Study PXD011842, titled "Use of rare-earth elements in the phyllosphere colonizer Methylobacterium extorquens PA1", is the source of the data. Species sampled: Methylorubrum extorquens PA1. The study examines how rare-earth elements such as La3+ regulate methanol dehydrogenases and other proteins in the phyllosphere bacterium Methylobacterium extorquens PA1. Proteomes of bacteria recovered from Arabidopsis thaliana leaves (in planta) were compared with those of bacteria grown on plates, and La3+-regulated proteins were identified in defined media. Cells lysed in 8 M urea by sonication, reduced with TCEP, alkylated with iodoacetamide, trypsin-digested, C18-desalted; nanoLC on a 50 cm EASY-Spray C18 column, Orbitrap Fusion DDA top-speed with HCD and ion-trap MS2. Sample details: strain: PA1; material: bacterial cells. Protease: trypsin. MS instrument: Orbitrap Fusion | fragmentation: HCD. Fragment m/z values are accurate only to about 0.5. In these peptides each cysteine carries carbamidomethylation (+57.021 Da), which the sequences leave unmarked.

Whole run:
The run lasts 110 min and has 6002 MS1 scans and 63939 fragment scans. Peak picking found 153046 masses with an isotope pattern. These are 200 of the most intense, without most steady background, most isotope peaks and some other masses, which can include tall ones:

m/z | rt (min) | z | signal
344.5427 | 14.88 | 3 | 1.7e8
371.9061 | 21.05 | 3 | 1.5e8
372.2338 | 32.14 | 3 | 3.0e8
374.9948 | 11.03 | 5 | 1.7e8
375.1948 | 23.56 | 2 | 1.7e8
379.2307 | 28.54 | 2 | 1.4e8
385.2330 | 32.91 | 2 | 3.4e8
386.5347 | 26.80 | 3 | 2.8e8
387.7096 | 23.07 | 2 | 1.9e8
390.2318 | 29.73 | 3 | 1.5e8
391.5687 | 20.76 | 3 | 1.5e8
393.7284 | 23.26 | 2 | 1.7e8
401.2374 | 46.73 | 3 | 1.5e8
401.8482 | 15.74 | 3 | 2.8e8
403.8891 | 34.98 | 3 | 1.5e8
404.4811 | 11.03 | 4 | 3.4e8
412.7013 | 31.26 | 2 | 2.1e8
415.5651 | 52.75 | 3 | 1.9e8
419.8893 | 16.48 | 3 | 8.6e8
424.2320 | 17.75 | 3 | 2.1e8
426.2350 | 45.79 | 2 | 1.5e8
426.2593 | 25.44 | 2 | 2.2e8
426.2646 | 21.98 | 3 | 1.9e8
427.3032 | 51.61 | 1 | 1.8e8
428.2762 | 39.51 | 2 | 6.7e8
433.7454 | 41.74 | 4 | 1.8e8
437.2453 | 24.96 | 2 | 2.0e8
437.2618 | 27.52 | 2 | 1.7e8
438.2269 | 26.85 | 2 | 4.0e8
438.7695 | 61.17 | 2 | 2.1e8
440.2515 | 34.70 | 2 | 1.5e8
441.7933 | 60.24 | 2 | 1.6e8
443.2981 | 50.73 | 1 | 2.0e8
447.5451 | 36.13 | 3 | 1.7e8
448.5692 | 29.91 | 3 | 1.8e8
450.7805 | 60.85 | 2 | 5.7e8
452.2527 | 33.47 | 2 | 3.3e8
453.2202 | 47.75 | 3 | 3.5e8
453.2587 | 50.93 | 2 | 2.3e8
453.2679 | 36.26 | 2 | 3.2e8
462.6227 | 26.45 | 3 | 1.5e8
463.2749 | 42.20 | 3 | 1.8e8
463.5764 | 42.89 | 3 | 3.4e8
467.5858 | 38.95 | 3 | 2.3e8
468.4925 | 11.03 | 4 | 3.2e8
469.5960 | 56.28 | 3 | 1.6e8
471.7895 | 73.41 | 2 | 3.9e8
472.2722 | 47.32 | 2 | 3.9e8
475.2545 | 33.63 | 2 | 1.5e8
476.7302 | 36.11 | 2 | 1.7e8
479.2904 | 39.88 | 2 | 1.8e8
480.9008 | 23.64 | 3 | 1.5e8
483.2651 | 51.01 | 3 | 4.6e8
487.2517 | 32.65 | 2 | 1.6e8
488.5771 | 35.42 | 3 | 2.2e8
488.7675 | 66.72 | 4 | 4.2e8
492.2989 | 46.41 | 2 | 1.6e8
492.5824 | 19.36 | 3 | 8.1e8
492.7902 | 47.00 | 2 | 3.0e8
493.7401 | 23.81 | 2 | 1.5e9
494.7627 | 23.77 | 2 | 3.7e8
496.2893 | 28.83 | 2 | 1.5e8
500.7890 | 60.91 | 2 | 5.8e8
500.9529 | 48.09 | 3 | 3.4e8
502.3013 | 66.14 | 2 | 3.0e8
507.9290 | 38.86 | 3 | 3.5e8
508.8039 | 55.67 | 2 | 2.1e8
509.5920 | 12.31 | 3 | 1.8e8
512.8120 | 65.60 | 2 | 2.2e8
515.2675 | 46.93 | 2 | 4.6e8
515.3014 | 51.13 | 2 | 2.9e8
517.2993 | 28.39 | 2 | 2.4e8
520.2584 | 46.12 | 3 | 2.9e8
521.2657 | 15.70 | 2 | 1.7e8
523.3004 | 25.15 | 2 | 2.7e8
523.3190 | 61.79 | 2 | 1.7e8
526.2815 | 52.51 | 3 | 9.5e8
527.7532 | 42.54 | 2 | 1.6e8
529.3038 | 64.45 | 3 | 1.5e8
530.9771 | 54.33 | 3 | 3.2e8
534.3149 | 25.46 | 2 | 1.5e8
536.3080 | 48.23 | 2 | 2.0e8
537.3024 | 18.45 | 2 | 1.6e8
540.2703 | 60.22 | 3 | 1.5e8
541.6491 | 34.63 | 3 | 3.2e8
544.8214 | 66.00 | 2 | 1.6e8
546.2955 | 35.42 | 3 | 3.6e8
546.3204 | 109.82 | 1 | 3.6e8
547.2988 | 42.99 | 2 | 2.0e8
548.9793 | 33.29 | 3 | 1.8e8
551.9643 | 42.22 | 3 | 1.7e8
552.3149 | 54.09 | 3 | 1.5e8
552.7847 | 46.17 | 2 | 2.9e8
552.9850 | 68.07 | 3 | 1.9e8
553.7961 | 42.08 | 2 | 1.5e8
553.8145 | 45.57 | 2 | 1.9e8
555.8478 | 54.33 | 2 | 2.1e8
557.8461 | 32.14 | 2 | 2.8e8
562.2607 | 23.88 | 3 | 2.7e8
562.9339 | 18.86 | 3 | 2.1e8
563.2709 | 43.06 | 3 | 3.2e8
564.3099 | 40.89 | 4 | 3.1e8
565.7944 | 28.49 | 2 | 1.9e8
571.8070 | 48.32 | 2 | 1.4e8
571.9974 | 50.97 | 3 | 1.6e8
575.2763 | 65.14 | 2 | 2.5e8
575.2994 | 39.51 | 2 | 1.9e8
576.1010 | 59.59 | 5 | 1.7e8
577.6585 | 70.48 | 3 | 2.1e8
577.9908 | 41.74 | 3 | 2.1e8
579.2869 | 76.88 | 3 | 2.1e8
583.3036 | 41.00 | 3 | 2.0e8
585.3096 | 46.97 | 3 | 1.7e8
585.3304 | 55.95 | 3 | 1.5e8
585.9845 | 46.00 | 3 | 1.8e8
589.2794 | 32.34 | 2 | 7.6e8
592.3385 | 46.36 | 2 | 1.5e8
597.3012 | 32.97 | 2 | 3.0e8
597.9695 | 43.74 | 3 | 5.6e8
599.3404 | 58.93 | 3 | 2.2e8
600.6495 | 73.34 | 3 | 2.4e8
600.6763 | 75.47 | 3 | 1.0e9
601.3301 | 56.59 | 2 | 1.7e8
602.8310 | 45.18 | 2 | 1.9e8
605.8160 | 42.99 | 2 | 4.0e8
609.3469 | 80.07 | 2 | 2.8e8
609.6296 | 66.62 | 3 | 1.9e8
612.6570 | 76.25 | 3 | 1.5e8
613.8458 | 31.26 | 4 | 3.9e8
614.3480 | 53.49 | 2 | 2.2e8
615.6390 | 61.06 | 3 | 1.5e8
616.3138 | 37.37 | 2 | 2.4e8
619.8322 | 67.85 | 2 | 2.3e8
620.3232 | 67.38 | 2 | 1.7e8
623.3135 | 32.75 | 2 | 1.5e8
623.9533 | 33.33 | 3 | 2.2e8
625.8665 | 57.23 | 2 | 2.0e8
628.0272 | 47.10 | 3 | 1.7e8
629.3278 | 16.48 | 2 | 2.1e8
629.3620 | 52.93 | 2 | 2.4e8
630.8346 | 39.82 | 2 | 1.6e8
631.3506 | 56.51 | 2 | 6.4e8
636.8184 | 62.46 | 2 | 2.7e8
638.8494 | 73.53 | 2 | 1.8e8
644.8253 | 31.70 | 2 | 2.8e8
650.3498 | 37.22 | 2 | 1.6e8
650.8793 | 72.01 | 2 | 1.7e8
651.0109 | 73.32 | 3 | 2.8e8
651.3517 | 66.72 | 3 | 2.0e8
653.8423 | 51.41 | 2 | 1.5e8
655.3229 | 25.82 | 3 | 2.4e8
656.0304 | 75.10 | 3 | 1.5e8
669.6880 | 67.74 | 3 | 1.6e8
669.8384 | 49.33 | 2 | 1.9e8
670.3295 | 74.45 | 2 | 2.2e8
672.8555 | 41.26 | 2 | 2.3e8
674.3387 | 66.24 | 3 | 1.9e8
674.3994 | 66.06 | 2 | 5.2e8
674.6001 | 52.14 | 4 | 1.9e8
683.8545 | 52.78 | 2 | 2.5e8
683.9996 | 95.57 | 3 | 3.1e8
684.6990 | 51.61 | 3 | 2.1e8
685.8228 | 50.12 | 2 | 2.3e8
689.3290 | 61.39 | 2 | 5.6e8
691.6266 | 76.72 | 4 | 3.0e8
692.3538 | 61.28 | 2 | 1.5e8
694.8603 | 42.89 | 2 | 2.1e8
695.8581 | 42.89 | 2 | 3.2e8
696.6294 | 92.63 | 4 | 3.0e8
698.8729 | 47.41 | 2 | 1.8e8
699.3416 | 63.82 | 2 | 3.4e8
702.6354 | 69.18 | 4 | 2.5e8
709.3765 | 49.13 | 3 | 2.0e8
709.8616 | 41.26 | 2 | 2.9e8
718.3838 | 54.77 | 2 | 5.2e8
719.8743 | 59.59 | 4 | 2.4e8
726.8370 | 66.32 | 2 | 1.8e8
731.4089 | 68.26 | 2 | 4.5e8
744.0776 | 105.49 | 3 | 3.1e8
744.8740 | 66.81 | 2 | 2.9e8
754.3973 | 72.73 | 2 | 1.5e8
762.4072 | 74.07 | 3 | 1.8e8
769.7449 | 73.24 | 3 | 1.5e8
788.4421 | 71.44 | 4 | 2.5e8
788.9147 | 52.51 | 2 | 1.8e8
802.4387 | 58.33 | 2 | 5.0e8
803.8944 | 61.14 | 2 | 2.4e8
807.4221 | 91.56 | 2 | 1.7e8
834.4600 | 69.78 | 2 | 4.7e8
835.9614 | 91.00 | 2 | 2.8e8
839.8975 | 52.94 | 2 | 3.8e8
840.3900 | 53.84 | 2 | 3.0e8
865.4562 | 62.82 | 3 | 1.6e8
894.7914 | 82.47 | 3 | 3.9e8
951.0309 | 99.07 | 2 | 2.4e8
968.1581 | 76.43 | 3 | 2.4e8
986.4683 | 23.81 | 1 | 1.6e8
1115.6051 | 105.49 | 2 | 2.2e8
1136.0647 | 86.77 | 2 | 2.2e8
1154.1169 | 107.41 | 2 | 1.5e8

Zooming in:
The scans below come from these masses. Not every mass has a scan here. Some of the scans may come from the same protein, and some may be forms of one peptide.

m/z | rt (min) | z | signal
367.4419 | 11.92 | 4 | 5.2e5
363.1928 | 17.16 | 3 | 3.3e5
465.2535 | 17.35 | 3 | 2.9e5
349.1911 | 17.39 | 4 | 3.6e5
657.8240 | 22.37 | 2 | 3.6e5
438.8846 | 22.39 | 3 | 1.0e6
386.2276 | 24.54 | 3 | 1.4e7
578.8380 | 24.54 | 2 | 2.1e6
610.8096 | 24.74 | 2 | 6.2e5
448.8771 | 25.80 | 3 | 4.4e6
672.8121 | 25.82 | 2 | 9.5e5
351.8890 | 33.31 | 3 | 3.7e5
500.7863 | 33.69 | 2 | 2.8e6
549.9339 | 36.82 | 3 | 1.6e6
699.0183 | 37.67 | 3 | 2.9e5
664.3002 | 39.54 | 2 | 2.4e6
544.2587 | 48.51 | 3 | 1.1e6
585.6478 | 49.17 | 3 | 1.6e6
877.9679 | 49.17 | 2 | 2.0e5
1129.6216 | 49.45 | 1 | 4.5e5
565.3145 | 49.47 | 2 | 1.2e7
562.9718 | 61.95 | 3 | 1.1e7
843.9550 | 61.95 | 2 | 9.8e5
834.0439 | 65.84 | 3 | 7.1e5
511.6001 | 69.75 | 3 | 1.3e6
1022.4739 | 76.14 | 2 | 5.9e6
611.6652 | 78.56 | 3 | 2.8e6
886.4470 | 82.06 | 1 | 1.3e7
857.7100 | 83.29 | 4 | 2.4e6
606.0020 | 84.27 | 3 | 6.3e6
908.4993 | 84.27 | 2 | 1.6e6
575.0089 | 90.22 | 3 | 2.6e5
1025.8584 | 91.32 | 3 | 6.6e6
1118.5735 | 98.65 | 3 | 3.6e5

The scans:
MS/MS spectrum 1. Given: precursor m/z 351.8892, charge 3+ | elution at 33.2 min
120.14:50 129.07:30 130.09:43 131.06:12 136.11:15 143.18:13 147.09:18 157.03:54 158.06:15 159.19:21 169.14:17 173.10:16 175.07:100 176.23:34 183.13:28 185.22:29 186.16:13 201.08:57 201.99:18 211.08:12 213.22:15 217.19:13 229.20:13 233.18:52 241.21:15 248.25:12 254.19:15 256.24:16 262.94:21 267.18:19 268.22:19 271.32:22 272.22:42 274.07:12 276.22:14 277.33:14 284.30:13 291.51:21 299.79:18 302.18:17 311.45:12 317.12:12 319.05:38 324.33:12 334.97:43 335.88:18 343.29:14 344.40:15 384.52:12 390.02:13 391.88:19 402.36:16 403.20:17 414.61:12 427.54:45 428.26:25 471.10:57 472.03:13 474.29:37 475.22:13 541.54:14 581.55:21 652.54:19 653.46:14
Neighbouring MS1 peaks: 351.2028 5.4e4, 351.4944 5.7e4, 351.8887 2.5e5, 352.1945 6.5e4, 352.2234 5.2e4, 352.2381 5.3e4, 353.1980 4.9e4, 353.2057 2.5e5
Explained peaks: 157.03 = y1-H2O+ | 173.10 = a2+ | 175.07 = y1+ | 183.13 = b2-H2O+ | 201.08 = b2+ | 272.22 = b3+ | 299.79 = y5++ | 334.97 = y6++ | 391.88 = y7++ | 427.54 = y8++ | 471.10 = y9++
Top hit: LSAIAGPLRR [0.99]
Source protein: ATPase (KEC54_12250, A0AAX3WL58, Methylorubrum extorquens)

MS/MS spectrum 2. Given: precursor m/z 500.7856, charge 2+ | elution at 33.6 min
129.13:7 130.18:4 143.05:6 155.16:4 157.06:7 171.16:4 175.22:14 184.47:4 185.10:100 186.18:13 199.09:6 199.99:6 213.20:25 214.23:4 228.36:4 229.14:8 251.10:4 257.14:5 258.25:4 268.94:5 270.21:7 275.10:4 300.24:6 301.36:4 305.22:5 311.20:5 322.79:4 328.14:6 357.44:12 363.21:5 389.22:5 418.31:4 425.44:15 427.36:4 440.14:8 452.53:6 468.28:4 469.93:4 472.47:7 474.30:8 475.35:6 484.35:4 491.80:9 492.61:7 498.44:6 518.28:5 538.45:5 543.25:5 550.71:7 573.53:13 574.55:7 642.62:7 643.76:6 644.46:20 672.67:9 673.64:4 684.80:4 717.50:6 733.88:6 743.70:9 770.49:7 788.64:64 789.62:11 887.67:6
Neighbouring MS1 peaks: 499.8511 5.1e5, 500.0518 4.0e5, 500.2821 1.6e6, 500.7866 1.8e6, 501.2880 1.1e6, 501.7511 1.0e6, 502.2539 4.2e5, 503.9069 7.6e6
Explained peaks: 185.10 = a2+ | 213.20 = b2+ | 270.21 = b3+ | 305.22 = y3+ | 357.44 = b4+ | 418.31 = y4+ | 491.80 = parent-H2O++ | 644.46 = y6+ | 770.49 = y8-H2O+ | 788.64 = y8+ | 789.62 = y8+ isotope | 887.67 = y9+
Top hit: LVGSPELASK [0.95]
Source protein: Phosphoribosylformylglycinamidine synthase subunit PurL (purL, A0AAX3WEU2, Methylorubrum extorquens)

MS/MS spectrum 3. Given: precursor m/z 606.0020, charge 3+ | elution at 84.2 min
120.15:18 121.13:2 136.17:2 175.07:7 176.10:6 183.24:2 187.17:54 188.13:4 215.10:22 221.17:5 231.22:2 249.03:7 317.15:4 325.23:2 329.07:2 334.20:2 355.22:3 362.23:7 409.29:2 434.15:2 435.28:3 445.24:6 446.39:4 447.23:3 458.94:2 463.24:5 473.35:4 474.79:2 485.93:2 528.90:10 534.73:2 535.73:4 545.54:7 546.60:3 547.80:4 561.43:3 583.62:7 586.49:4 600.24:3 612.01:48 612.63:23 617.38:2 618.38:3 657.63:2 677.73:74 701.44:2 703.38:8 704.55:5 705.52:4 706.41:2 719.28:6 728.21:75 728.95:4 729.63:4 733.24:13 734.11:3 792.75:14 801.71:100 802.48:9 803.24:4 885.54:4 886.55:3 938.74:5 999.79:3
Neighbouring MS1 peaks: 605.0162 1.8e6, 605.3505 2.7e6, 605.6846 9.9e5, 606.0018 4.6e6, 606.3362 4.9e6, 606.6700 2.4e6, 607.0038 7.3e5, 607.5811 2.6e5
Explained peaks: 120.15 = immonium F | 175.07 = y1+ | 187.17 = a2+ | 215.10 = b2+ | 334.20 = a3+ | 362.23 = b3+ | 445.24 = b4-H2O+ | 463.24 = b4+ | 473.35 = y4+ | 528.90 = y15-H2O+++ | 586.49 = y5+ | 612.01 = y12++ | 677.73 = y13++ | 728.21 = y14++ or y7+ | 792.75 = y15-H2O++ or y15-NH3++ | 801.71 = y15++
Top hit: DVFTMGARPIAALNALR [0.99]
Source protein: Phosphoribosylformylglycinamidine synthase subunit PurL (purL, A0AAX3WEU2, Methylorubrum extorquens)

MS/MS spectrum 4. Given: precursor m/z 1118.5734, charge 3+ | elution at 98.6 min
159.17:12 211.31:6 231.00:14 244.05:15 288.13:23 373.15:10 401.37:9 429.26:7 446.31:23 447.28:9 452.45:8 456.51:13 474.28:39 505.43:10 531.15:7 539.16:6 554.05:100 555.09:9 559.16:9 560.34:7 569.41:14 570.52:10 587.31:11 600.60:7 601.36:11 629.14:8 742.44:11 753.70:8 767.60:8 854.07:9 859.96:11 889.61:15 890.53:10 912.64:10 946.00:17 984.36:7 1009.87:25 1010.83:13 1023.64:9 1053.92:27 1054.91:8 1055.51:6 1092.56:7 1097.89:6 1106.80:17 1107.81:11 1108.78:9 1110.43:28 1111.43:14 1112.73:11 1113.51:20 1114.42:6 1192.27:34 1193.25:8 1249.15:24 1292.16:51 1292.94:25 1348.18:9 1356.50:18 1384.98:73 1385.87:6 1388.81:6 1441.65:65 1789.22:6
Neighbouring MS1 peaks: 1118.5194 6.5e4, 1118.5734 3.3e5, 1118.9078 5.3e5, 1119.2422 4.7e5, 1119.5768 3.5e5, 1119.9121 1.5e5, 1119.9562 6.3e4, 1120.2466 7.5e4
Explained peaks: 159.17 = immonium W | 231.00 = b2+ | 288.13 = b3+ | 446.31 = a4+ | 474.28 = b4+ | 505.43 = y9++ | 554.05 = y10++ | 569.41 = b5-H2O+ or y16+++ | 587.31 = b5+ | 601.36 = y5+ | 912.64 = y8+ | 946.00 = y18++ | 1009.87 = y9+ or y19++ | 1053.92 = y20++ | 1106.80 = y10+ | 1107.81 = y10+ isotope | 1110.43 = y21++ | 1112.73 = parent-H2O+++ | 1292.16 = y24++
Top hit: TEGWLGQSLYLSEIAGREEGAPPPVDLAIER [0.90]
Source protein: Phosphoribosylformylglycinamidine synthase subunit PurL (purL, A0AAX3WEU2, Methylorubrum extorquens)

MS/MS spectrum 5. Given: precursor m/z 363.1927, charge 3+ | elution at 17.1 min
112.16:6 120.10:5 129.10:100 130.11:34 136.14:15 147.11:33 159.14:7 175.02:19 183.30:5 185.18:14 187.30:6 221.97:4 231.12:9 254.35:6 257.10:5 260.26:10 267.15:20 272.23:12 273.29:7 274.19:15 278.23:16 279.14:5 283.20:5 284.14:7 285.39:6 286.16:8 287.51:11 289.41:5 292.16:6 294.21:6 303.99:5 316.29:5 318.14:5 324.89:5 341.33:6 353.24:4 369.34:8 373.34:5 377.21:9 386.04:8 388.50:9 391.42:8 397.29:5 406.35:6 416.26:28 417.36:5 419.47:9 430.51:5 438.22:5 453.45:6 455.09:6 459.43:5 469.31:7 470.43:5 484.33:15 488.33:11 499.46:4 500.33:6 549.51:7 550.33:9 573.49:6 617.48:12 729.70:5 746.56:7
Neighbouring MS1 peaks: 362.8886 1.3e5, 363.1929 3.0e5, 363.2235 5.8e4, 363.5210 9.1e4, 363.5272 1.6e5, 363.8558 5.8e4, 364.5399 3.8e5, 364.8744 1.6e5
Explained peaks: 129.10 = y1-H2O+ | 147.11 = y1+ | 260.26 = y2+ | 286.16 = b6++ | 353.24 = b4-H2O+ | 377.21 = b8-H2O++ | 388.50 = y4+
Top hit: DAALAEEAGLK [0.40]; or anything else [0.60]
Source protein: ATPase (KEC54_12250, A0AAX3WL58, Methylorubrum extorquens), if the peptide is right

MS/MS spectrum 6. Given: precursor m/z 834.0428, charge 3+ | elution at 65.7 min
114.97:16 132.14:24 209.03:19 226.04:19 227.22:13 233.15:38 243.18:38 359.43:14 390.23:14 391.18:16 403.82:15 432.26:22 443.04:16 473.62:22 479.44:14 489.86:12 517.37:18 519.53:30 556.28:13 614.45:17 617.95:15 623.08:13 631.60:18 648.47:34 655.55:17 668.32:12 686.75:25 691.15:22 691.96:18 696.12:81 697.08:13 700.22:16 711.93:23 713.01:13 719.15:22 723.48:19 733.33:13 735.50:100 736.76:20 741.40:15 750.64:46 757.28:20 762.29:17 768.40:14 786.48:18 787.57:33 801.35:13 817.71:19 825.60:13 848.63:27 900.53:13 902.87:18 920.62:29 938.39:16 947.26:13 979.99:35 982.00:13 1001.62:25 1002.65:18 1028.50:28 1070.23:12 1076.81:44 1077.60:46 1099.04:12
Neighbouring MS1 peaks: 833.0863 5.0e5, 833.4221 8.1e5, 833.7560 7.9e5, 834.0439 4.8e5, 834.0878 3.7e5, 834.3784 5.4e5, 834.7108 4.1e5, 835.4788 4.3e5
Explained peaks: 432.26 = y3+ | 519.53 = y4+ | 631.60 = b11++ | 648.47 = y5+ | 696.12 = b12++ | 735.50 = y6+ | 750.64 = y12++ | 801.35 = y13++ or y20+++ | 848.63 = y7+ | 900.53 = b8+ | 1001.62 = b9+ | 1002.65 = b9+ isotope | 1099.04 = b19++
Top hit: VPTREEGMTPYEMMLSESQER [0.99]
Source protein: Phosphoribosylformylglycinamidine synthase subunit PurL (purL, A0AAX3WEU2, Methylorubrum extorquens)

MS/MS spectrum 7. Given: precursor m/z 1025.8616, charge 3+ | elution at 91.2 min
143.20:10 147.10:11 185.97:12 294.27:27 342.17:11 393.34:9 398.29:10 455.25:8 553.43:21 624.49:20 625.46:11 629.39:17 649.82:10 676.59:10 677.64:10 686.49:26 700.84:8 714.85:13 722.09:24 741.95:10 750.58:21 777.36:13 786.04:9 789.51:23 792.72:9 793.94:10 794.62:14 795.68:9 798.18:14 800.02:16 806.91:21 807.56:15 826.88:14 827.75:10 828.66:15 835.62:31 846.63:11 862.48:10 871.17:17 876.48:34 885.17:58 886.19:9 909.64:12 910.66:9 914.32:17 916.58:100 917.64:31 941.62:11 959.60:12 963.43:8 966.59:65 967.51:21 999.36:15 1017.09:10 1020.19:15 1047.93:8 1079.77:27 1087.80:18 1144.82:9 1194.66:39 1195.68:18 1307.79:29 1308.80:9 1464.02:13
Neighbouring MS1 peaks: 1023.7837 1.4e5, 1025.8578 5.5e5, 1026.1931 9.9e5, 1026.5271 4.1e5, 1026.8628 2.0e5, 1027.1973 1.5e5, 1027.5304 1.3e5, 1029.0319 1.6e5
Explained peaks: 143.20 = a2+ | 147.10 = y1+ | 294.27 = y2+ | 393.34 = y3+ | 553.43 = y4+ | 624.49 = y5+ | 794.62 = y7+ | 795.68 = y7+ isotope | 798.18 = b17-H2O++ | 806.91 = b17++ | 835.62 = b18++ | 846.63 = b9+ | 885.17 = b19++ | 909.64 = y8+ | 941.62 = b20++ or b10-H2O+ | 959.60 = b10+ | 966.59 = y9+ | 967.51 = y9+ isotope | 999.36 = b21++ | 1020.19 = parent-H2O+++ | 1079.77 = y10+ | 1087.80 = b11+ | 1144.82 = b12+ | 1194.66 = y11+ | 1195.68 = y11+ isotope | 1307.79 = y12+ | 1308.80 = y12+ isotope | 1464.02 = y14+
Top hit: GLPTSGPHVIQGPGENAGVIDIGDGLACVFK [0.99]
Source protein: Phosphoribosylformylglycinamidine synthase subunit PurL (purL, A0AAX3WEU2, Methylorubrum extorquens)

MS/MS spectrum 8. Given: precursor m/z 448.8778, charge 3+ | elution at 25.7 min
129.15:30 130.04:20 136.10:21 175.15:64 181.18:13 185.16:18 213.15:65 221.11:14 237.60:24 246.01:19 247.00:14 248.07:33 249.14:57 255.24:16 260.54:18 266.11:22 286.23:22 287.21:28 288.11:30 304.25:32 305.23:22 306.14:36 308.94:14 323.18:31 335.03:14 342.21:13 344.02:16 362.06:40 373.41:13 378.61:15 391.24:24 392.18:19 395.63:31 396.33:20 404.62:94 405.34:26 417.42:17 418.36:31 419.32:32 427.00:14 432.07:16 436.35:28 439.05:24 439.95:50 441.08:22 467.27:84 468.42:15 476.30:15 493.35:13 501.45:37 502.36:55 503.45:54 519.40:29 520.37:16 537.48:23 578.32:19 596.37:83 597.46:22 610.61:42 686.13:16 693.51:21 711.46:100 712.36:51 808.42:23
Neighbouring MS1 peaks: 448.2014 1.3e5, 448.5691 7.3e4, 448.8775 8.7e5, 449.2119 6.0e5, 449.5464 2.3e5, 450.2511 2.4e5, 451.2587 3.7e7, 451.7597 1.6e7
Explained peaks: 136.10 = immonium Y | 175.15 = y1+ | 249.14 = b2-NH3+ | 266.11 = b2+ | 286.23 = y2-H2O+ | 287.21 = y2-NH3+ | 304.25 = y2+ | 323.18 = b3+ | 404.62 = y6++ | 419.32 = b4-NH3+ | 436.35 = b4+ | 439.95 = b8++ | 467.27 = y3+ | 468.42 = y3+ isotope | 578.32 = y4-H2O+ | 596.37 = y4+ | 597.46 = y4+ isotope | 711.46 = y5+ | 712.36 = y5+ isotope | 808.42 = y6+
Top hit: QHGLTPDEYER [0.99]
Source protein: Phosphoribosylformylglycinamidine synthase subunit PurL (purL, A0AAX3WEU2, Methylorubrum extorquens)

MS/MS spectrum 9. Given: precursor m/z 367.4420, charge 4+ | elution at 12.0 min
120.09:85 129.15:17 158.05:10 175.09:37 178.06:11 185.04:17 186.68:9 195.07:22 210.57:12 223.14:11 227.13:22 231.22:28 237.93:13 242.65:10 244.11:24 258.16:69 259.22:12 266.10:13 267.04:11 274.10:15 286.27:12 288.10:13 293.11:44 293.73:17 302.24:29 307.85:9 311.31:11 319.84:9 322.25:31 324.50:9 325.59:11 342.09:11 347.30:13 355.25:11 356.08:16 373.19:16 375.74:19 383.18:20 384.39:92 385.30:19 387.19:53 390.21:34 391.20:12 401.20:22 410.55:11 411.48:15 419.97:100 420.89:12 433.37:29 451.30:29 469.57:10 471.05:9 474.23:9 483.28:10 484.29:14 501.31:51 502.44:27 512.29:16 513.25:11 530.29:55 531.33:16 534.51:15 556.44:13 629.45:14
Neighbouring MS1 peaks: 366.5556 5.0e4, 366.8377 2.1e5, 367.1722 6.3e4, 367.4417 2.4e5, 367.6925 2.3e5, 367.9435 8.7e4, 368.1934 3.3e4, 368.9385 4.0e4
Explained peaks: 175.09 = y1+ | 258.16 = a2+ | 286.27 = b2+ | 373.19 = a3+ | 384.39 = y6++ | 401.20 = b3+ | 419.97 = y7++ | 469.57 = y8++ | 512.29 = b9++ or b4-H2O+ | 530.29 = b4+ | 531.33 = b4+ isotope | 629.45 = b5+
Top hit: ERDEVAGHELRR [0.90]
Source protein: ATPase (KEC54_12250, A0AAX3WL58, Methylorubrum extorquens)

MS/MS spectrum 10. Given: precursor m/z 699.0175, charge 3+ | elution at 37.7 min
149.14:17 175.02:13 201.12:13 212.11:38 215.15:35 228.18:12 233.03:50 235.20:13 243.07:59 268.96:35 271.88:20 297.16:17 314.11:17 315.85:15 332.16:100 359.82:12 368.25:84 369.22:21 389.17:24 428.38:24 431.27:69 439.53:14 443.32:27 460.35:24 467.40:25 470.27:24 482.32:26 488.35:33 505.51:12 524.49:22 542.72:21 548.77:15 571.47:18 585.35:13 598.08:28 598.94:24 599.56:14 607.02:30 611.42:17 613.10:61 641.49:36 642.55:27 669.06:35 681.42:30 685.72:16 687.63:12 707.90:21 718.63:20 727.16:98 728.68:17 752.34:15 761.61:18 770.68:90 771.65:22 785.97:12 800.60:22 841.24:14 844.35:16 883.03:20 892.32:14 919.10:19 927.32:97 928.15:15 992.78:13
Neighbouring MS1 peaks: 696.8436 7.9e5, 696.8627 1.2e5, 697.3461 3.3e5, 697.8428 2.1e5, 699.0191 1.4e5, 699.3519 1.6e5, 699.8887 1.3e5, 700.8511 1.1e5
Explained peaks: 175.02 = y1+ | 215.15 = a2+ | 243.07 = b2+ | 314.11 = b3+ | 428.38 = y11+++ | 443.32 = b4+ | 727.16 = y6+ or y13++ | 770.68 = y14++ | 927.32 = y17++
Top hit: LEAELSGLSPQQDKADHTR [0.99]
Source protein: Putative GreA/GreB family transcription elongation factor (TK0001_1646, A0A2N9ALM8, Methylorubrum extorquens)

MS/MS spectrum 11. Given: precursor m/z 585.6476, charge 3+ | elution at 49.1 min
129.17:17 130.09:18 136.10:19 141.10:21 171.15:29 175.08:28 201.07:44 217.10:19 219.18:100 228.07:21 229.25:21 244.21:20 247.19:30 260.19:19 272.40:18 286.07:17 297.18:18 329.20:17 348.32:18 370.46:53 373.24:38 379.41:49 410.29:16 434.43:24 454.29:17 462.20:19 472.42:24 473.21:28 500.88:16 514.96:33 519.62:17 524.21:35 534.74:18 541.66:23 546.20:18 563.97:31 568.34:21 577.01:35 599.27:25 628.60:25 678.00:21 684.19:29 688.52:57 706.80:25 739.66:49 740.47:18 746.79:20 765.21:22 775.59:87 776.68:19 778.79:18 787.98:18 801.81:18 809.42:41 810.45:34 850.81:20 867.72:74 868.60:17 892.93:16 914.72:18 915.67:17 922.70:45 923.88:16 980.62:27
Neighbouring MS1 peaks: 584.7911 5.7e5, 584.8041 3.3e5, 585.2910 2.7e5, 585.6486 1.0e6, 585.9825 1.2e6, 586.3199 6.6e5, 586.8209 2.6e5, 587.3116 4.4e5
Explained peaks: 175.08 = y1+ | 272.40 = y2+ | 373.24 = y3+ | 434.43 = b9++ | 454.29 = y4-H2O+ | 472.42 = y4+ | 534.74 = b11++ | 678.00 = y13++ | 688.52 = y6+ | 706.80 = y14++ | 775.59 = y7+ | 776.68 = y7+ isotope | 867.72 = b9+ | 868.60 = b9+ isotope | 980.62 = b10+
Top hit: VEDGPKGLAISTDVTPR [0.99]
Source protein: Phosphoribosylformylglycinamidine synthase subunit PurL (purL, A0AAX3WEU2, Methylorubrum extorquens)

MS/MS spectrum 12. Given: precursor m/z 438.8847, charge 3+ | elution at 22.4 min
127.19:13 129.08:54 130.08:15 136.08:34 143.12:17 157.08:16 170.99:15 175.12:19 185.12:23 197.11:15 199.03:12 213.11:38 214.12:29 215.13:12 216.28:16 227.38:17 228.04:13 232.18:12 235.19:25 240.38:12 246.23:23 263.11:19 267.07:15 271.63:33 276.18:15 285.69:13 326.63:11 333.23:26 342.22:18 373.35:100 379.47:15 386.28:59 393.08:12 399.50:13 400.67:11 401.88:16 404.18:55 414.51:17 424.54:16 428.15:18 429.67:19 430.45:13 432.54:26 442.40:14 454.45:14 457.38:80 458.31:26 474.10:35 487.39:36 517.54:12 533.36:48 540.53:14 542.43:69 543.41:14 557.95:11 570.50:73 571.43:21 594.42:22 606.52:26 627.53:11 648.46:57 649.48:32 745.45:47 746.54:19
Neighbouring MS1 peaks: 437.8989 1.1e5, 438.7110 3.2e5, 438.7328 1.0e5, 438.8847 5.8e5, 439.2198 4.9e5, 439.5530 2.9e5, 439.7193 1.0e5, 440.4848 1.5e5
Explained peaks: 136.08 = b3++ | 246.23 = y2+ | 285.69 = b6++ | 333.23 = y3+ | 373.35 = y7++ | 386.28 = b4+ | 404.18 = y4+ | 457.38 = b5+ | 458.31 = b5+ isotope | 533.36 = y5+ | 570.50 = b6+ | 571.43 = b6+ isotope | 648.46 = y6+ | 649.48 = y6+ isotope | 745.45 = y7+ | 746.54 = y7+ isotope
Top hit: GRGDALPDEASRA [0.99]
Source protein: Putative transcriptional regulator, Fur family zinc uptake regulator ZUR (TK0001_5128, A0A2N9AWN1, Methylorubrum extorquens)

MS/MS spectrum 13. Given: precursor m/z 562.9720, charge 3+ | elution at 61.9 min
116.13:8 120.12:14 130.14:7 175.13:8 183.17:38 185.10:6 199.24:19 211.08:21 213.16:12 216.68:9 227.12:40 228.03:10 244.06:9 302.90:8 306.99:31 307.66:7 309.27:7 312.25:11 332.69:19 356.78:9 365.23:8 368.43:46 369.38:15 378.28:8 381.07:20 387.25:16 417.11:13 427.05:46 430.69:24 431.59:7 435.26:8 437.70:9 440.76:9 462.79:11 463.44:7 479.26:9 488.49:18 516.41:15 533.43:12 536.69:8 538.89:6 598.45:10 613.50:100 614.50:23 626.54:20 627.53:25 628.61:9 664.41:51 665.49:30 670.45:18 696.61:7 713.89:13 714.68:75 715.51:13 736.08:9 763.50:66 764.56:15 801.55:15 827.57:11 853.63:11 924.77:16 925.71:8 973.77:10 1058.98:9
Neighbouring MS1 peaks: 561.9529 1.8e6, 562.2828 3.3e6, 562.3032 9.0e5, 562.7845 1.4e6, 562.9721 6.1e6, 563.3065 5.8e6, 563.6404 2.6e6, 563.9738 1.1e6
Explained peaks: 120.12 = immonium F | 175.13 = y1+ | 332.69 = b5++ | 387.25 = y3+ | 430.69 = b7++ | 435.26 = b3+ | 462.79 = y8++ | 516.41 = y4+ | 613.50 = y5+ | 614.50 = y5+ isotope | 664.41 = b5+ | 714.68 = y6+ | 715.51 = y6+ isotope | 763.50 = b6+ | 764.56 = b6+ isotope | 827.57 = y7+ | 924.77 = y8+ | 925.71 = y8+ isotope
Top hit: MFRNDVPITPELVR [0.99]
Source protein: Phosphoribosylformylglycinamidine synthase subunit PurL (purL, A0AAX3WEU2, Methylorubrum extorquens)

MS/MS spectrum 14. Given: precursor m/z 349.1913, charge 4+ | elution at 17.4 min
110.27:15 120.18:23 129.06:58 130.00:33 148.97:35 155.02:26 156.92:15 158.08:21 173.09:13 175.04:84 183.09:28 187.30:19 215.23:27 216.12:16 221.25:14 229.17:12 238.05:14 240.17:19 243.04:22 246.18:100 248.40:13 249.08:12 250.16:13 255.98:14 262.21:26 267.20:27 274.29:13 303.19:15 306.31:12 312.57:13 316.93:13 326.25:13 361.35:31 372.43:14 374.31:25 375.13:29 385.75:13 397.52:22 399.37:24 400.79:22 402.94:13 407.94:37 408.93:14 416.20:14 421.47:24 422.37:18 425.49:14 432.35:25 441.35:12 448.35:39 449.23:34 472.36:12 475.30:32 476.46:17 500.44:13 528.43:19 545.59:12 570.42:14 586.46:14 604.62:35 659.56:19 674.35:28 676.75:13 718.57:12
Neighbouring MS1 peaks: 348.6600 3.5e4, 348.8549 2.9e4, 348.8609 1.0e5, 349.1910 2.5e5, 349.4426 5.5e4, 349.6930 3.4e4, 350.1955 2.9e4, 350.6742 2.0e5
Explained peaks: 110.27 = immonium H | 175.04 = y1+ | 215.23 = a2+ | 243.04 = b2+ | 303.19 = y2+ | 374.31 = y3+ | 407.94 = y7++ | 475.30 = y4+ | 604.62 = y5+
Top hit: IEAEHPLETAKR [0.99]
Source protein: ATPase (KEC54_12250, A0AAX3WL58, Methylorubrum extorquens)

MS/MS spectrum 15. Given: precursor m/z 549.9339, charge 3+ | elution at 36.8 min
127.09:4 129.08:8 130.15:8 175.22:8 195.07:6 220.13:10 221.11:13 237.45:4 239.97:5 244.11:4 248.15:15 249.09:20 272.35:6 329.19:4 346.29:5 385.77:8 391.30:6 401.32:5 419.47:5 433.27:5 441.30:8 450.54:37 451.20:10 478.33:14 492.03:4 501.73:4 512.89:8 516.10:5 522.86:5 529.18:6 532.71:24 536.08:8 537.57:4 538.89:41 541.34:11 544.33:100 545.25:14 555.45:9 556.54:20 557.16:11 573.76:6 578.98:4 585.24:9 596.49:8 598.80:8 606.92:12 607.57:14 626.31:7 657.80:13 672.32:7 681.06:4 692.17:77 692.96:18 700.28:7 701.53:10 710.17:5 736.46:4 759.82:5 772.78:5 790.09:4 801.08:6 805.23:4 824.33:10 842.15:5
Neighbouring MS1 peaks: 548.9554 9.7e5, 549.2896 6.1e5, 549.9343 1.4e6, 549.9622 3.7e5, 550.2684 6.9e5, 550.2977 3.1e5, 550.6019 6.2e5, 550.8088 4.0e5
Explained peaks: 175.22 = y1+ | 248.15 = b2-H2O+ | 249.09 = b2-NH3+ | 385.77 = y5++ | 450.54 = y6++ | 478.33 = y3+ | 544.33 = parent-H2O+++ | 556.54 = y8++ | 606.92 = y9++ | 692.17 = y11++
Top hit: QHGLTPDEYERFR [0.99]
Source protein: Phosphoribosylformylglycinamidine synthase subunit PurL (purL, A0AAX3WEU2, Methylorubrum extorquens)

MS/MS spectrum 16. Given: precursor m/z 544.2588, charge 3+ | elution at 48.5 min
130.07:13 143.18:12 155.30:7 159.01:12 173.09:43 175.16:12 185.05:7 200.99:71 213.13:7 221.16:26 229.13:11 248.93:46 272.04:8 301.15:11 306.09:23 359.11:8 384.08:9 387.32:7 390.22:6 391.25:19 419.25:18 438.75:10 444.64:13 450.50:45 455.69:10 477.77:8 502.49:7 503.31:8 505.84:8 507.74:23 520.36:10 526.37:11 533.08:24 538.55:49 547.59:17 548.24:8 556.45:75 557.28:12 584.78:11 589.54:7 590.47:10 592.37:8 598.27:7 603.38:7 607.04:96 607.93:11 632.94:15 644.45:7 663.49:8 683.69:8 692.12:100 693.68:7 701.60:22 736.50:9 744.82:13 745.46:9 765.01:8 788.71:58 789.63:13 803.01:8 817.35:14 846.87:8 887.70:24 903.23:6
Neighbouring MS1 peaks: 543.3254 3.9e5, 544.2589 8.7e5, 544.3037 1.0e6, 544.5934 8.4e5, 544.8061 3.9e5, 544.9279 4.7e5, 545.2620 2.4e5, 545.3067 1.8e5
Against scan 15, this peptide measures about 17.03 Da lighter. Recurring here: that scan's y1+, y6++, y8++ and y11++.
Explained peaks: 175.16 = y1+ | 221.16 = a2+ | 248.93 = b2+ | 306.09 = b3+ | 419.25 = b4+ | 450.50 = y6++ | 507.74 = y7++ | 520.36 = b5+ | 538.55 = parent-H2O+++ | 556.45 = y8++ | 607.04 = y9++ or y4+ | 663.49 = y10++ | 692.12 = y11++
Top hit: [Gln->pyro-Glu]-QHGLTPDEYERFR [0.99]
Source protein: Phosphoribosylformylglycinamidine synthase subunit PurL (purL, A0AAX3WEU2, Methylorubrum extorquens)

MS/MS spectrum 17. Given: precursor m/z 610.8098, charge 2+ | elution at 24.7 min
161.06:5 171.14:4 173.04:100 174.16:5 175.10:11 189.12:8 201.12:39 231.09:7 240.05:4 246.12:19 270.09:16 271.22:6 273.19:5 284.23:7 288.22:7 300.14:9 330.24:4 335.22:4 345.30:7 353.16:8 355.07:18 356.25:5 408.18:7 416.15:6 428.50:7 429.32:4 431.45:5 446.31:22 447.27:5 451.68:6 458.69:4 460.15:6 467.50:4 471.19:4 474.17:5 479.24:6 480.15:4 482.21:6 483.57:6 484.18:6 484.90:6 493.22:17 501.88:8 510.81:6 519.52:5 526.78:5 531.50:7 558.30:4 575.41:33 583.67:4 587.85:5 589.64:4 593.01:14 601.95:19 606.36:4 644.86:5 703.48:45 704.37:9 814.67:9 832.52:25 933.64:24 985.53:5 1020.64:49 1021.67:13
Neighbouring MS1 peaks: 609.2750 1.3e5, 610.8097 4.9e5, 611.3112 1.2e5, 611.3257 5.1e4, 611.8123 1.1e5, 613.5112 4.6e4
Explained peaks: 173.04 = a2+ | 175.10 = y1+ | 201.12 = b2+ | 246.12 = y2+ | 270.09 = b3-H2O+ | 288.22 = b3+ | 345.30 = y3+ | 446.31 = y4+ | 447.27 = y4+ isotope | 575.41 = y5+ | 601.95 = parent-H2O++ | 703.48 = y6+ | 704.37 = y6+ isotope | 832.52 = y7+ | 933.64 = y8+ | 1020.64 = y9+ | 1021.67 = y9+ isotope
Top hit: SLSTEQETVAR [0.99]
Source protein: ATPase (KEC54_12250, A0AAX3WL58, Methylorubrum extorquens)

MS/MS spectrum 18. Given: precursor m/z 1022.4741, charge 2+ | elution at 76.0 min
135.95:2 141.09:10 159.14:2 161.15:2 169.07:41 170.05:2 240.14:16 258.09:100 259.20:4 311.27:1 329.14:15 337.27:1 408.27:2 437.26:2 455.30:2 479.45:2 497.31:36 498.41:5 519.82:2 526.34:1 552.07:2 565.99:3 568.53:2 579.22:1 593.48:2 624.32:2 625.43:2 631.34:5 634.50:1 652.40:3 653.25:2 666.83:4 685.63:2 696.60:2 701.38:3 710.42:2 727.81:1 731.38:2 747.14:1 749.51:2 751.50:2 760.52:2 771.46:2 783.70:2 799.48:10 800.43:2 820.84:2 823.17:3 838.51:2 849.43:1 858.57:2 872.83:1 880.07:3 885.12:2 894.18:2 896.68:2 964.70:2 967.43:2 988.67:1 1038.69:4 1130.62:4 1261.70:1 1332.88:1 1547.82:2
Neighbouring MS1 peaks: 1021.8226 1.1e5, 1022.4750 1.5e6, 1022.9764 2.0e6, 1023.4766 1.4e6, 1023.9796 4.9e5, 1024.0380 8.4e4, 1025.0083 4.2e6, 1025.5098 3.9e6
Explained peaks: 135.95 = immonium Y | 161.15 = y2+ | 240.14 = y3-H2O+ | 258.09 = y3+ | 329.14 = y4+ | 497.31 = y6+ | 498.41 = y6+ isotope | 631.34 = b11++ | 652.40 = b6+ | 666.83 = b12++ | 799.48 = b7+ | 800.43 = b7+ isotope | 823.17 = b15++ | 967.43 = b9+
Top hit: AAHEGWFPAYMASQPAAPAA [0.99]
Source protein: Phosphoribosylformylglycinamidine synthase subunit PurL (purL, A0AAX3WEU2, Methylorubrum extorquens)

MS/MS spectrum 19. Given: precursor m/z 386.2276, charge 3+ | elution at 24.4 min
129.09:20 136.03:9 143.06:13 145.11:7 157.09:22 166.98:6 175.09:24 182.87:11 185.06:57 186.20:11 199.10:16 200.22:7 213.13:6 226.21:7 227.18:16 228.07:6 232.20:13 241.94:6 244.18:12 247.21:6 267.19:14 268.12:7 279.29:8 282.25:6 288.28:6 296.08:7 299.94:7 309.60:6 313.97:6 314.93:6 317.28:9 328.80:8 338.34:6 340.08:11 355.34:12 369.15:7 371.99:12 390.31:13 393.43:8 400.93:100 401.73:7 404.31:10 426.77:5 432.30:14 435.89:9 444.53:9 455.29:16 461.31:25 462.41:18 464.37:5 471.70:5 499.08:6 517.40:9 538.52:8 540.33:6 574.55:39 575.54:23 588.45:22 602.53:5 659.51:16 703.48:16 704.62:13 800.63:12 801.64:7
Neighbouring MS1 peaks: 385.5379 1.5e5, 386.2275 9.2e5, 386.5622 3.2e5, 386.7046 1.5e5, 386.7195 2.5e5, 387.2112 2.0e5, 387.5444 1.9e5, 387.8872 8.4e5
Relative to scan 2, this peptide measures about 156.10 Da heavier. Recurring here: that scan's b2+. Shifted by that mass: that scan's y3+ to 461.31 (y4+ here), y4+ to 574.55 (y5+ here), y6+ to 800.63 (y7+ here).
Explained peaks: 157.09 = y1-H2O+ | 175.09 = y1+ | 185.06 = a2+ | 213.13 = b2+ | 390.31 = y3+ | 400.93 = y7++ | 444.53 = y8++ | 461.31 = y4+ | 574.55 = y5+ | 703.48 = y6+ | 800.63 = y7+ | 801.64 = y7+ isotope
Top hit: LVGSPELASKR [0.99]
Source protein: Phosphoribosylformylglycinamidine synthase subunit PurL (purL, A0AAX3WEU2, Methylorubrum extorquens)

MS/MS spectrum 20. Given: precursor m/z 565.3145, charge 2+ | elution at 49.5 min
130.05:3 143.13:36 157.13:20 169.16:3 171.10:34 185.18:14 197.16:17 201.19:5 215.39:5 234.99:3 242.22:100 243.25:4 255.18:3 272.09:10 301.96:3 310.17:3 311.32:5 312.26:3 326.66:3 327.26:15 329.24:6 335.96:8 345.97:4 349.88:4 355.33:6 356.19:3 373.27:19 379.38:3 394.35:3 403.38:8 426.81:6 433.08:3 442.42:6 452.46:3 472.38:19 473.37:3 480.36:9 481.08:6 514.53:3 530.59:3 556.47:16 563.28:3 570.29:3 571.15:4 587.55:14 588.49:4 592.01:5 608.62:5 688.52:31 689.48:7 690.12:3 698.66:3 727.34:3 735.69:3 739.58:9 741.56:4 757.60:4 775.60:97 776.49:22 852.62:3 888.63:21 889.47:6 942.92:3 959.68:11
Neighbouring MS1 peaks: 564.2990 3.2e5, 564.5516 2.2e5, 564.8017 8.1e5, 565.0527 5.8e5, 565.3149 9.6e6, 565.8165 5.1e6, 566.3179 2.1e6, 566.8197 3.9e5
Relative to scan 11, this peptide measures about 625.31 Da lighter. Shared peaks include scan 11's y2+, y3+, y4+, y6+ and y7+. Shifted by that mass: that scan's b9+ to 242.22 (b3+ here).
Explained peaks: 143.13 = a2+ | 157.13 = y1-H2O+ | 171.10 = b2+ | 242.22 = b3+ | 255.18 = y2-NH3+ | 272.09 = y2+ | 327.26 = a4+ | 335.96 = y6-H2O++ | 373.27 = y3+ | 442.42 = b5+ | 472.38 = y4+ | 473.37 = y4+ isotope | 480.36 = y9++ | 556.47 = parent-H2O++ | 570.29 = y5-NH3+ | 587.55 = y5+ | 588.49 = y5+ isotope | 688.52 = y6+ | 689.48 = y6+ isotope | 739.58 = b8-H2O+ | 775.60 = y7+ | 776.49 = y7+ isotope | 888.63 = y8+ | 889.47 = y8+ isotope | 959.68 = y9+
Top hit: GLAISTDVTPR [0.99]
Source protein: Phosphoribosylformylglycinamidine synthase subunit PurL (purL, A0AAX3WEU2, Methylorubrum extorquens)

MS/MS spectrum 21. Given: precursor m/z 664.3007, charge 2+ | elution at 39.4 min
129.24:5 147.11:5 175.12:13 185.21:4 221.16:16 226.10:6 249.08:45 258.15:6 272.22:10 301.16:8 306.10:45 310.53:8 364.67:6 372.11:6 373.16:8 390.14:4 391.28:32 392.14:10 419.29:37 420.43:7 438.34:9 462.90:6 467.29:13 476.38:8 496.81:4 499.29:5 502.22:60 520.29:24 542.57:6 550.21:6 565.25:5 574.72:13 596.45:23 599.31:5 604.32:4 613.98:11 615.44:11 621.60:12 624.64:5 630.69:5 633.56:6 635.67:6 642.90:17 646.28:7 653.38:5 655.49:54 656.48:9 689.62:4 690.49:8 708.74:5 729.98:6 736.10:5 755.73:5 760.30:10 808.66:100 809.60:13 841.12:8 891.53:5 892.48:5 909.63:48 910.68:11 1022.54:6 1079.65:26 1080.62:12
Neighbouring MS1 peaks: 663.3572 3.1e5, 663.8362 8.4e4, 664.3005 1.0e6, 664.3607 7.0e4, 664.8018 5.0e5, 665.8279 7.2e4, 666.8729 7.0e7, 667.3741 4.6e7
Relative to scan 8, this peptide measures about 17.02 Da lighter. The peaks in common include that scan's y1+, y3+, y4+ and y6+. Shifted by that mass: that scan's b2+ to 249.08, b3+ to 306.10, b4+ to 419.29.
Explained peaks: 175.12 = y1+ | 221.16 = a2+ | 249.08 = b2+ | 306.10 = b3+ | 391.28 = a4+ | 419.29 = b4+ | 420.43 = b4+ isotope | 467.29 = y3+ | 502.22 = b5-H2O+ | 520.29 = b5+ | 596.45 = y4+ | 599.31 = b6-H2O+ | 655.49 = parent-H2O++ | 808.66 = y6+ | 809.60 = y6+ isotope | 891.53 = y7-H2O+ | 892.48 = y7-NH3+ | 909.63 = y7+ | 910.68 = y7+ isotope | 1022.54 = y8+ | 1079.65 = y9+ | 1080.62 = y9+ isotope
Top hit: [Gln->pyro-Glu]-QHGLTPDEYER [0.99]
Source protein: Phosphoribosylformylglycinamidine synthase subunit PurL (purL, A0AAX3WEU2, Methylorubrum extorquens)

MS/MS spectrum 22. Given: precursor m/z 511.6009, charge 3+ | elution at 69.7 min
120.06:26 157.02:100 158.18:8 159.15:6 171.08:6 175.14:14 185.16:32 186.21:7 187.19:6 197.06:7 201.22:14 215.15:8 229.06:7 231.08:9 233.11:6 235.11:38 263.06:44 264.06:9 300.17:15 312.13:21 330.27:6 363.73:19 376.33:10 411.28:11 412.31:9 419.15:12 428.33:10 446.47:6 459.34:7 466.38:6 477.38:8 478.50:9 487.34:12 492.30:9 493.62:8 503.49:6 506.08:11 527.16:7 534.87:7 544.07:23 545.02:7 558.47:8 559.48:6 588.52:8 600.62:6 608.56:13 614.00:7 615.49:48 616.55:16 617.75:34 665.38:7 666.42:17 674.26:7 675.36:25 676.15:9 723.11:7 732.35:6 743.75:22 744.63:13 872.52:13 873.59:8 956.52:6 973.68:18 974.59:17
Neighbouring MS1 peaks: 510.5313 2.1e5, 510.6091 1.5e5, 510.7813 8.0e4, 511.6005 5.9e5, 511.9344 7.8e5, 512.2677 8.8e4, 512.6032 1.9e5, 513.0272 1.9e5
Explained peaks: 120.06 = immonium F | 175.14 = y1+ | 185.16 = b2+ | 300.17 = b3+ | 312.13 = y2+ | 411.28 = y3+ | 487.34 = y8++ | 534.87 = y9-H2O++ | 544.07 = y9++ | 558.47 = y4+ | 615.49 = y5+ | 616.55 = y5+ isotope | 617.75 = y10++ | 872.52 = y7+ | 873.59 = y7+ isotope | 956.52 = y8-NH3+
Top hit: ALDFLTEQGFVHR [0.99]
Source protein: Putative transcriptional regulator, Fur family zinc uptake regulator ZUR (TK0001_5128, A0A2N9AWN1, Methylorubrum extorquens)

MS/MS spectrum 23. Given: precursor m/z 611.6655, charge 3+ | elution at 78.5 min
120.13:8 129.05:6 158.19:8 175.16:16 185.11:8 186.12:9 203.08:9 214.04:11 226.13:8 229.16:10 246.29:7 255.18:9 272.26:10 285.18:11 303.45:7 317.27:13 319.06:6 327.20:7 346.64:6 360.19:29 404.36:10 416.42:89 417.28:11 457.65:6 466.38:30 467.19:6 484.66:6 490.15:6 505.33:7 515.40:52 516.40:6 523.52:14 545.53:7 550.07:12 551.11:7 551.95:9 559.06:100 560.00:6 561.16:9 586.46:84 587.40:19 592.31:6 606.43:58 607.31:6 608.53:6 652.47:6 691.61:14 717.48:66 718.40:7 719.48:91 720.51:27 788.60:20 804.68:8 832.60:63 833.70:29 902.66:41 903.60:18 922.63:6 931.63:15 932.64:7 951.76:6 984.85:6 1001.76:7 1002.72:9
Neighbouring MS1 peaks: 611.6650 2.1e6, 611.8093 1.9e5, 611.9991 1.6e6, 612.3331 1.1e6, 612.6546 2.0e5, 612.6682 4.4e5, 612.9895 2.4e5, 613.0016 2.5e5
Explained peaks: 158.19 = y1-NH3+ | 175.16 = y1+ | 229.16 = y2-NH3+ | 246.29 = y2+ | 416.42 = y4+ | 466.38 = b8++ | 515.40 = y5+ | 516.40 = y5+ isotope | 523.52 = b9++ | 550.07 = b10-H2O++ | 559.06 = b10++ | 586.46 = y6+ | 587.40 = y6+ isotope | 606.43 = b5+ | 607.31 = b5+ isotope | 717.48 = y7+ | 718.40 = y7+ isotope | 719.48 = b6+ | 720.51 = b6+ isotope | 788.60 = y8+ | 832.60 = b7+ | 833.70 = b7+ isotope | 902.66 = y9+ | 903.60 = y9+ isotope | 931.63 = b8+ | 932.64 = b8+ isotope | 1001.76 = y10+
Top hit: RYDGNILVNAMAVGLAR [0.99]
Source protein: Phosphoribosylformylglycinamidine synthase subunit PurL (purL, A0AAX3WEU2, Methylorubrum extorquens)

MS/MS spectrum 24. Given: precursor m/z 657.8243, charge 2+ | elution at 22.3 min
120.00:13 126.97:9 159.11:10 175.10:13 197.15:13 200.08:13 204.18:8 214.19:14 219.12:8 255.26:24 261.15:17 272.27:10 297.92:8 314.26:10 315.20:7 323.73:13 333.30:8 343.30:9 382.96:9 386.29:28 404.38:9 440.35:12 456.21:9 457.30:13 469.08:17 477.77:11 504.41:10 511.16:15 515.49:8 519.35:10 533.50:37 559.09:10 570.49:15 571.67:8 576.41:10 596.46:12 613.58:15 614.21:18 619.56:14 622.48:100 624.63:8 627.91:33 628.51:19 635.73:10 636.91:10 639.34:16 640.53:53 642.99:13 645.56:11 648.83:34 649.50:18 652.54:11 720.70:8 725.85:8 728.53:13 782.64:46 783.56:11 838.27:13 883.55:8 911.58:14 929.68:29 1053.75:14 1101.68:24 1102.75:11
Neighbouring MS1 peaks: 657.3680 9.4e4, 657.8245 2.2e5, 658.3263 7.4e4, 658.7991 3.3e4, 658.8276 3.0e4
Same neutral mass as scan 12, at another charge and at about the same time. The peaks in common include that scan's b4+, b5+, b6+, y3+, y4+ and y5+.
Explained peaks: 214.19 = b2+ | 333.30 = y3+ | 386.29 = b4+ | 404.38 = y4+ | 440.35 = b5-NH3+ | 457.30 = b5+ | 515.49 = y5-H2O+ | 533.50 = y5+ | 570.49 = b6+ | 613.58 = b12++ | 648.83 = parent-H2O++ | 782.64 = b8+ | 783.56 = b8+ isotope | 883.55 = a9+ | 911.58 = b9+ | 929.68 = y9+ | 1101.68 = y11+ | 1102.75 = y11+ isotope
Top hit: GRGDALPDEASRA [0.99]
Source protein: Putative transcriptional regulator, Fur family zinc uptake regulator ZUR (TK0001_5128, A0A2N9AWN1, Methylorubrum extorquens)

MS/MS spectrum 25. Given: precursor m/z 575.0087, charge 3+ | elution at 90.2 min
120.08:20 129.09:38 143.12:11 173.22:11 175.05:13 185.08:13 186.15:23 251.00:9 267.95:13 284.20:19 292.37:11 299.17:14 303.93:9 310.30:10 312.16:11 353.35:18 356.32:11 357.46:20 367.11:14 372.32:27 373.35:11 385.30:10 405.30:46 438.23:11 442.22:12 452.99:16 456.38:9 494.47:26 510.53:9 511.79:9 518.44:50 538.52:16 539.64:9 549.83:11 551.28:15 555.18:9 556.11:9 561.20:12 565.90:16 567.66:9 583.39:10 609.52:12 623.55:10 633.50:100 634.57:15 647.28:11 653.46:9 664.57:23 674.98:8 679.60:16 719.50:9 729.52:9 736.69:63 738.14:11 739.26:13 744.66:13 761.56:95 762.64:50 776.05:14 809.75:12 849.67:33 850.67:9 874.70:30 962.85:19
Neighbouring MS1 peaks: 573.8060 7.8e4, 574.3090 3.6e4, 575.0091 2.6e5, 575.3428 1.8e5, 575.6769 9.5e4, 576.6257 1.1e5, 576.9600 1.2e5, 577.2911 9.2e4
Explained peaks: 186.15 = b2+ | 405.30 = y3+ | 494.47 = y8++ | 518.44 = y4+ | 633.50 = y5+ | 634.57 = y5+ isotope | 679.60 = b7+ | 736.69 = b8+ | 761.56 = y6+ | 762.64 = y6+ isotope | 849.67 = b9+ | 850.67 = b9+ isotope | 874.70 = y7+ | 962.85 = b10+
Top hit: GKPVALIGLIQDITER [0.99]
Source protein: Deubiquitinase (BK022_02605, A0A1S1P998, Methylorubrum extorquens)

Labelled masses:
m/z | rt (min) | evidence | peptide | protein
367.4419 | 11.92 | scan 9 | ERDEVAGHELRR | ATPase (A0AAX3WL58)
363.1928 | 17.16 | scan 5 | DAALAEEAGLK (only a guess) | ATPase (A0AAX3WL58), if the peptide is right
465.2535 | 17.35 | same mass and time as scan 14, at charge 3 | IEAEHPLETAKR | ATPase (A0AAX3WL58)
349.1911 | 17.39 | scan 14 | IEAEHPLETAKR | ATPase (A0AAX3WL58)
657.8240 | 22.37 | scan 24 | GRGDALPDEASRA | Putative transcriptional regulator, Fur family zinc uptake regulator ZUR (A0A2N9AWN1)
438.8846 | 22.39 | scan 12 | GRGDALPDEASRA | Putative transcriptional regulator, Fur family zinc uptake regulator ZUR (A0A2N9AWN1)
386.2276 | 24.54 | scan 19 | LVGSPELASKR | purL
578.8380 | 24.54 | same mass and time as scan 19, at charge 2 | LVGSPELASKR | purL
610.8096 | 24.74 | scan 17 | SLSTEQETVAR | ATPase (A0AAX3WL58)
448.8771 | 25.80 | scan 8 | QHGLTPDEYER | purL
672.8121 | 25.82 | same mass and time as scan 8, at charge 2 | QHGLTPDEYER | purL
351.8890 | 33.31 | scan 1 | LSAIAGPLRR | ATPase (A0AAX3WL58)
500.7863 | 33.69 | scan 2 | LVGSPELASK | purL
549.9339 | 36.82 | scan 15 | QHGLTPDEYERFR | purL
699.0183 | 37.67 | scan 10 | LEAELSGLSPQQDKADHTR | Putative GreA/GreB family transcription elongation factor (A0A2N9ALM8)
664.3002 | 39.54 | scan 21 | [Gln->pyro-Glu]-QHGLTPDEYER | purL
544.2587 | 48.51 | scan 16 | [Gln->pyro-Glu]-QHGLTPDEYERFR | purL
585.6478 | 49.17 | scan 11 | VEDGPKGLAISTDVTPR | purL
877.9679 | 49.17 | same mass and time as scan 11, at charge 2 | VEDGPKGLAISTDVTPR | purL
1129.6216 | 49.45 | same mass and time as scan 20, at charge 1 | GLAISTDVTPR | purL
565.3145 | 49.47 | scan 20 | GLAISTDVTPR | purL
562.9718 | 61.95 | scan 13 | MFRNDVPITPELVR | purL
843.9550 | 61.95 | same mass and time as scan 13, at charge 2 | MFRNDVPITPELVR | purL
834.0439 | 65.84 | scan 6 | VPTREEGMTPYEMMLSESQER | purL
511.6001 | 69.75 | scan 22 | ALDFLTEQGFVHR | Putative transcriptional regulator, Fur family zinc uptake regulator ZUR (A0A2N9AWN1)
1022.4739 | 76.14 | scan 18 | AAHEGWFPAYMASQPAAPAA | purL
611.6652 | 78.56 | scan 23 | RYDGNILVNAMAVGLAR | purL
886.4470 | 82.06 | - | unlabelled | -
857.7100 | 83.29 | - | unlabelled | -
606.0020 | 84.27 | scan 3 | DVFTMGARPIAALNALR | purL
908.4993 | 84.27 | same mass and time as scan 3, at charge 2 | DVFTMGARPIAALNALR | purL
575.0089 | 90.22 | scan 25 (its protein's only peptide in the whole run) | GKPVALIGLIQDITER | Deubiquitinase (A0A1S1P998) (rests on one peptide)
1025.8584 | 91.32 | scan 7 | GLPTSGPHVIQGPGENAGVIDIGDGLACVFK | purL
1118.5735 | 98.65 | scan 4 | TEGWLGQSLYLSEIAGREEGAPPPVDLAIER | purL

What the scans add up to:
- Scans 1, 9, 14 and 17: 4 peptides of ATPase (KEC54_12250, A0AAX3WL58, Methylorubrum extorquens). These scans cover residues 378-387, 692-702, 868-879 and 1126-1137 of its 1159 residues. Scan 5 may belong here too.
- Scans 2, 3, 4, 6, 7, 8, 11, 13, 15, 16, 18, 19, 20, 21 and 23: 13 peptides of Phosphoribosylformylglycinamidine synthase subunit PurL (purL, A0AAX3WEU2, Methylorubrum extorquens). These scans cover residues 1-27, 61-91, 117-133, 174-190, 296-316, 407-417, 444-460, 579-609 and 722-741 of its 741 residues.
- Scans 12, 22 and 24: 2 peptides of Putative transcriptional regulator, Fur family zinc uptake regulator ZUR (TK0001_5128, A0A2N9AWN1, Methylorubrum extorquens). These scans cover residues 103-115 and 185-197 of its 197 residues.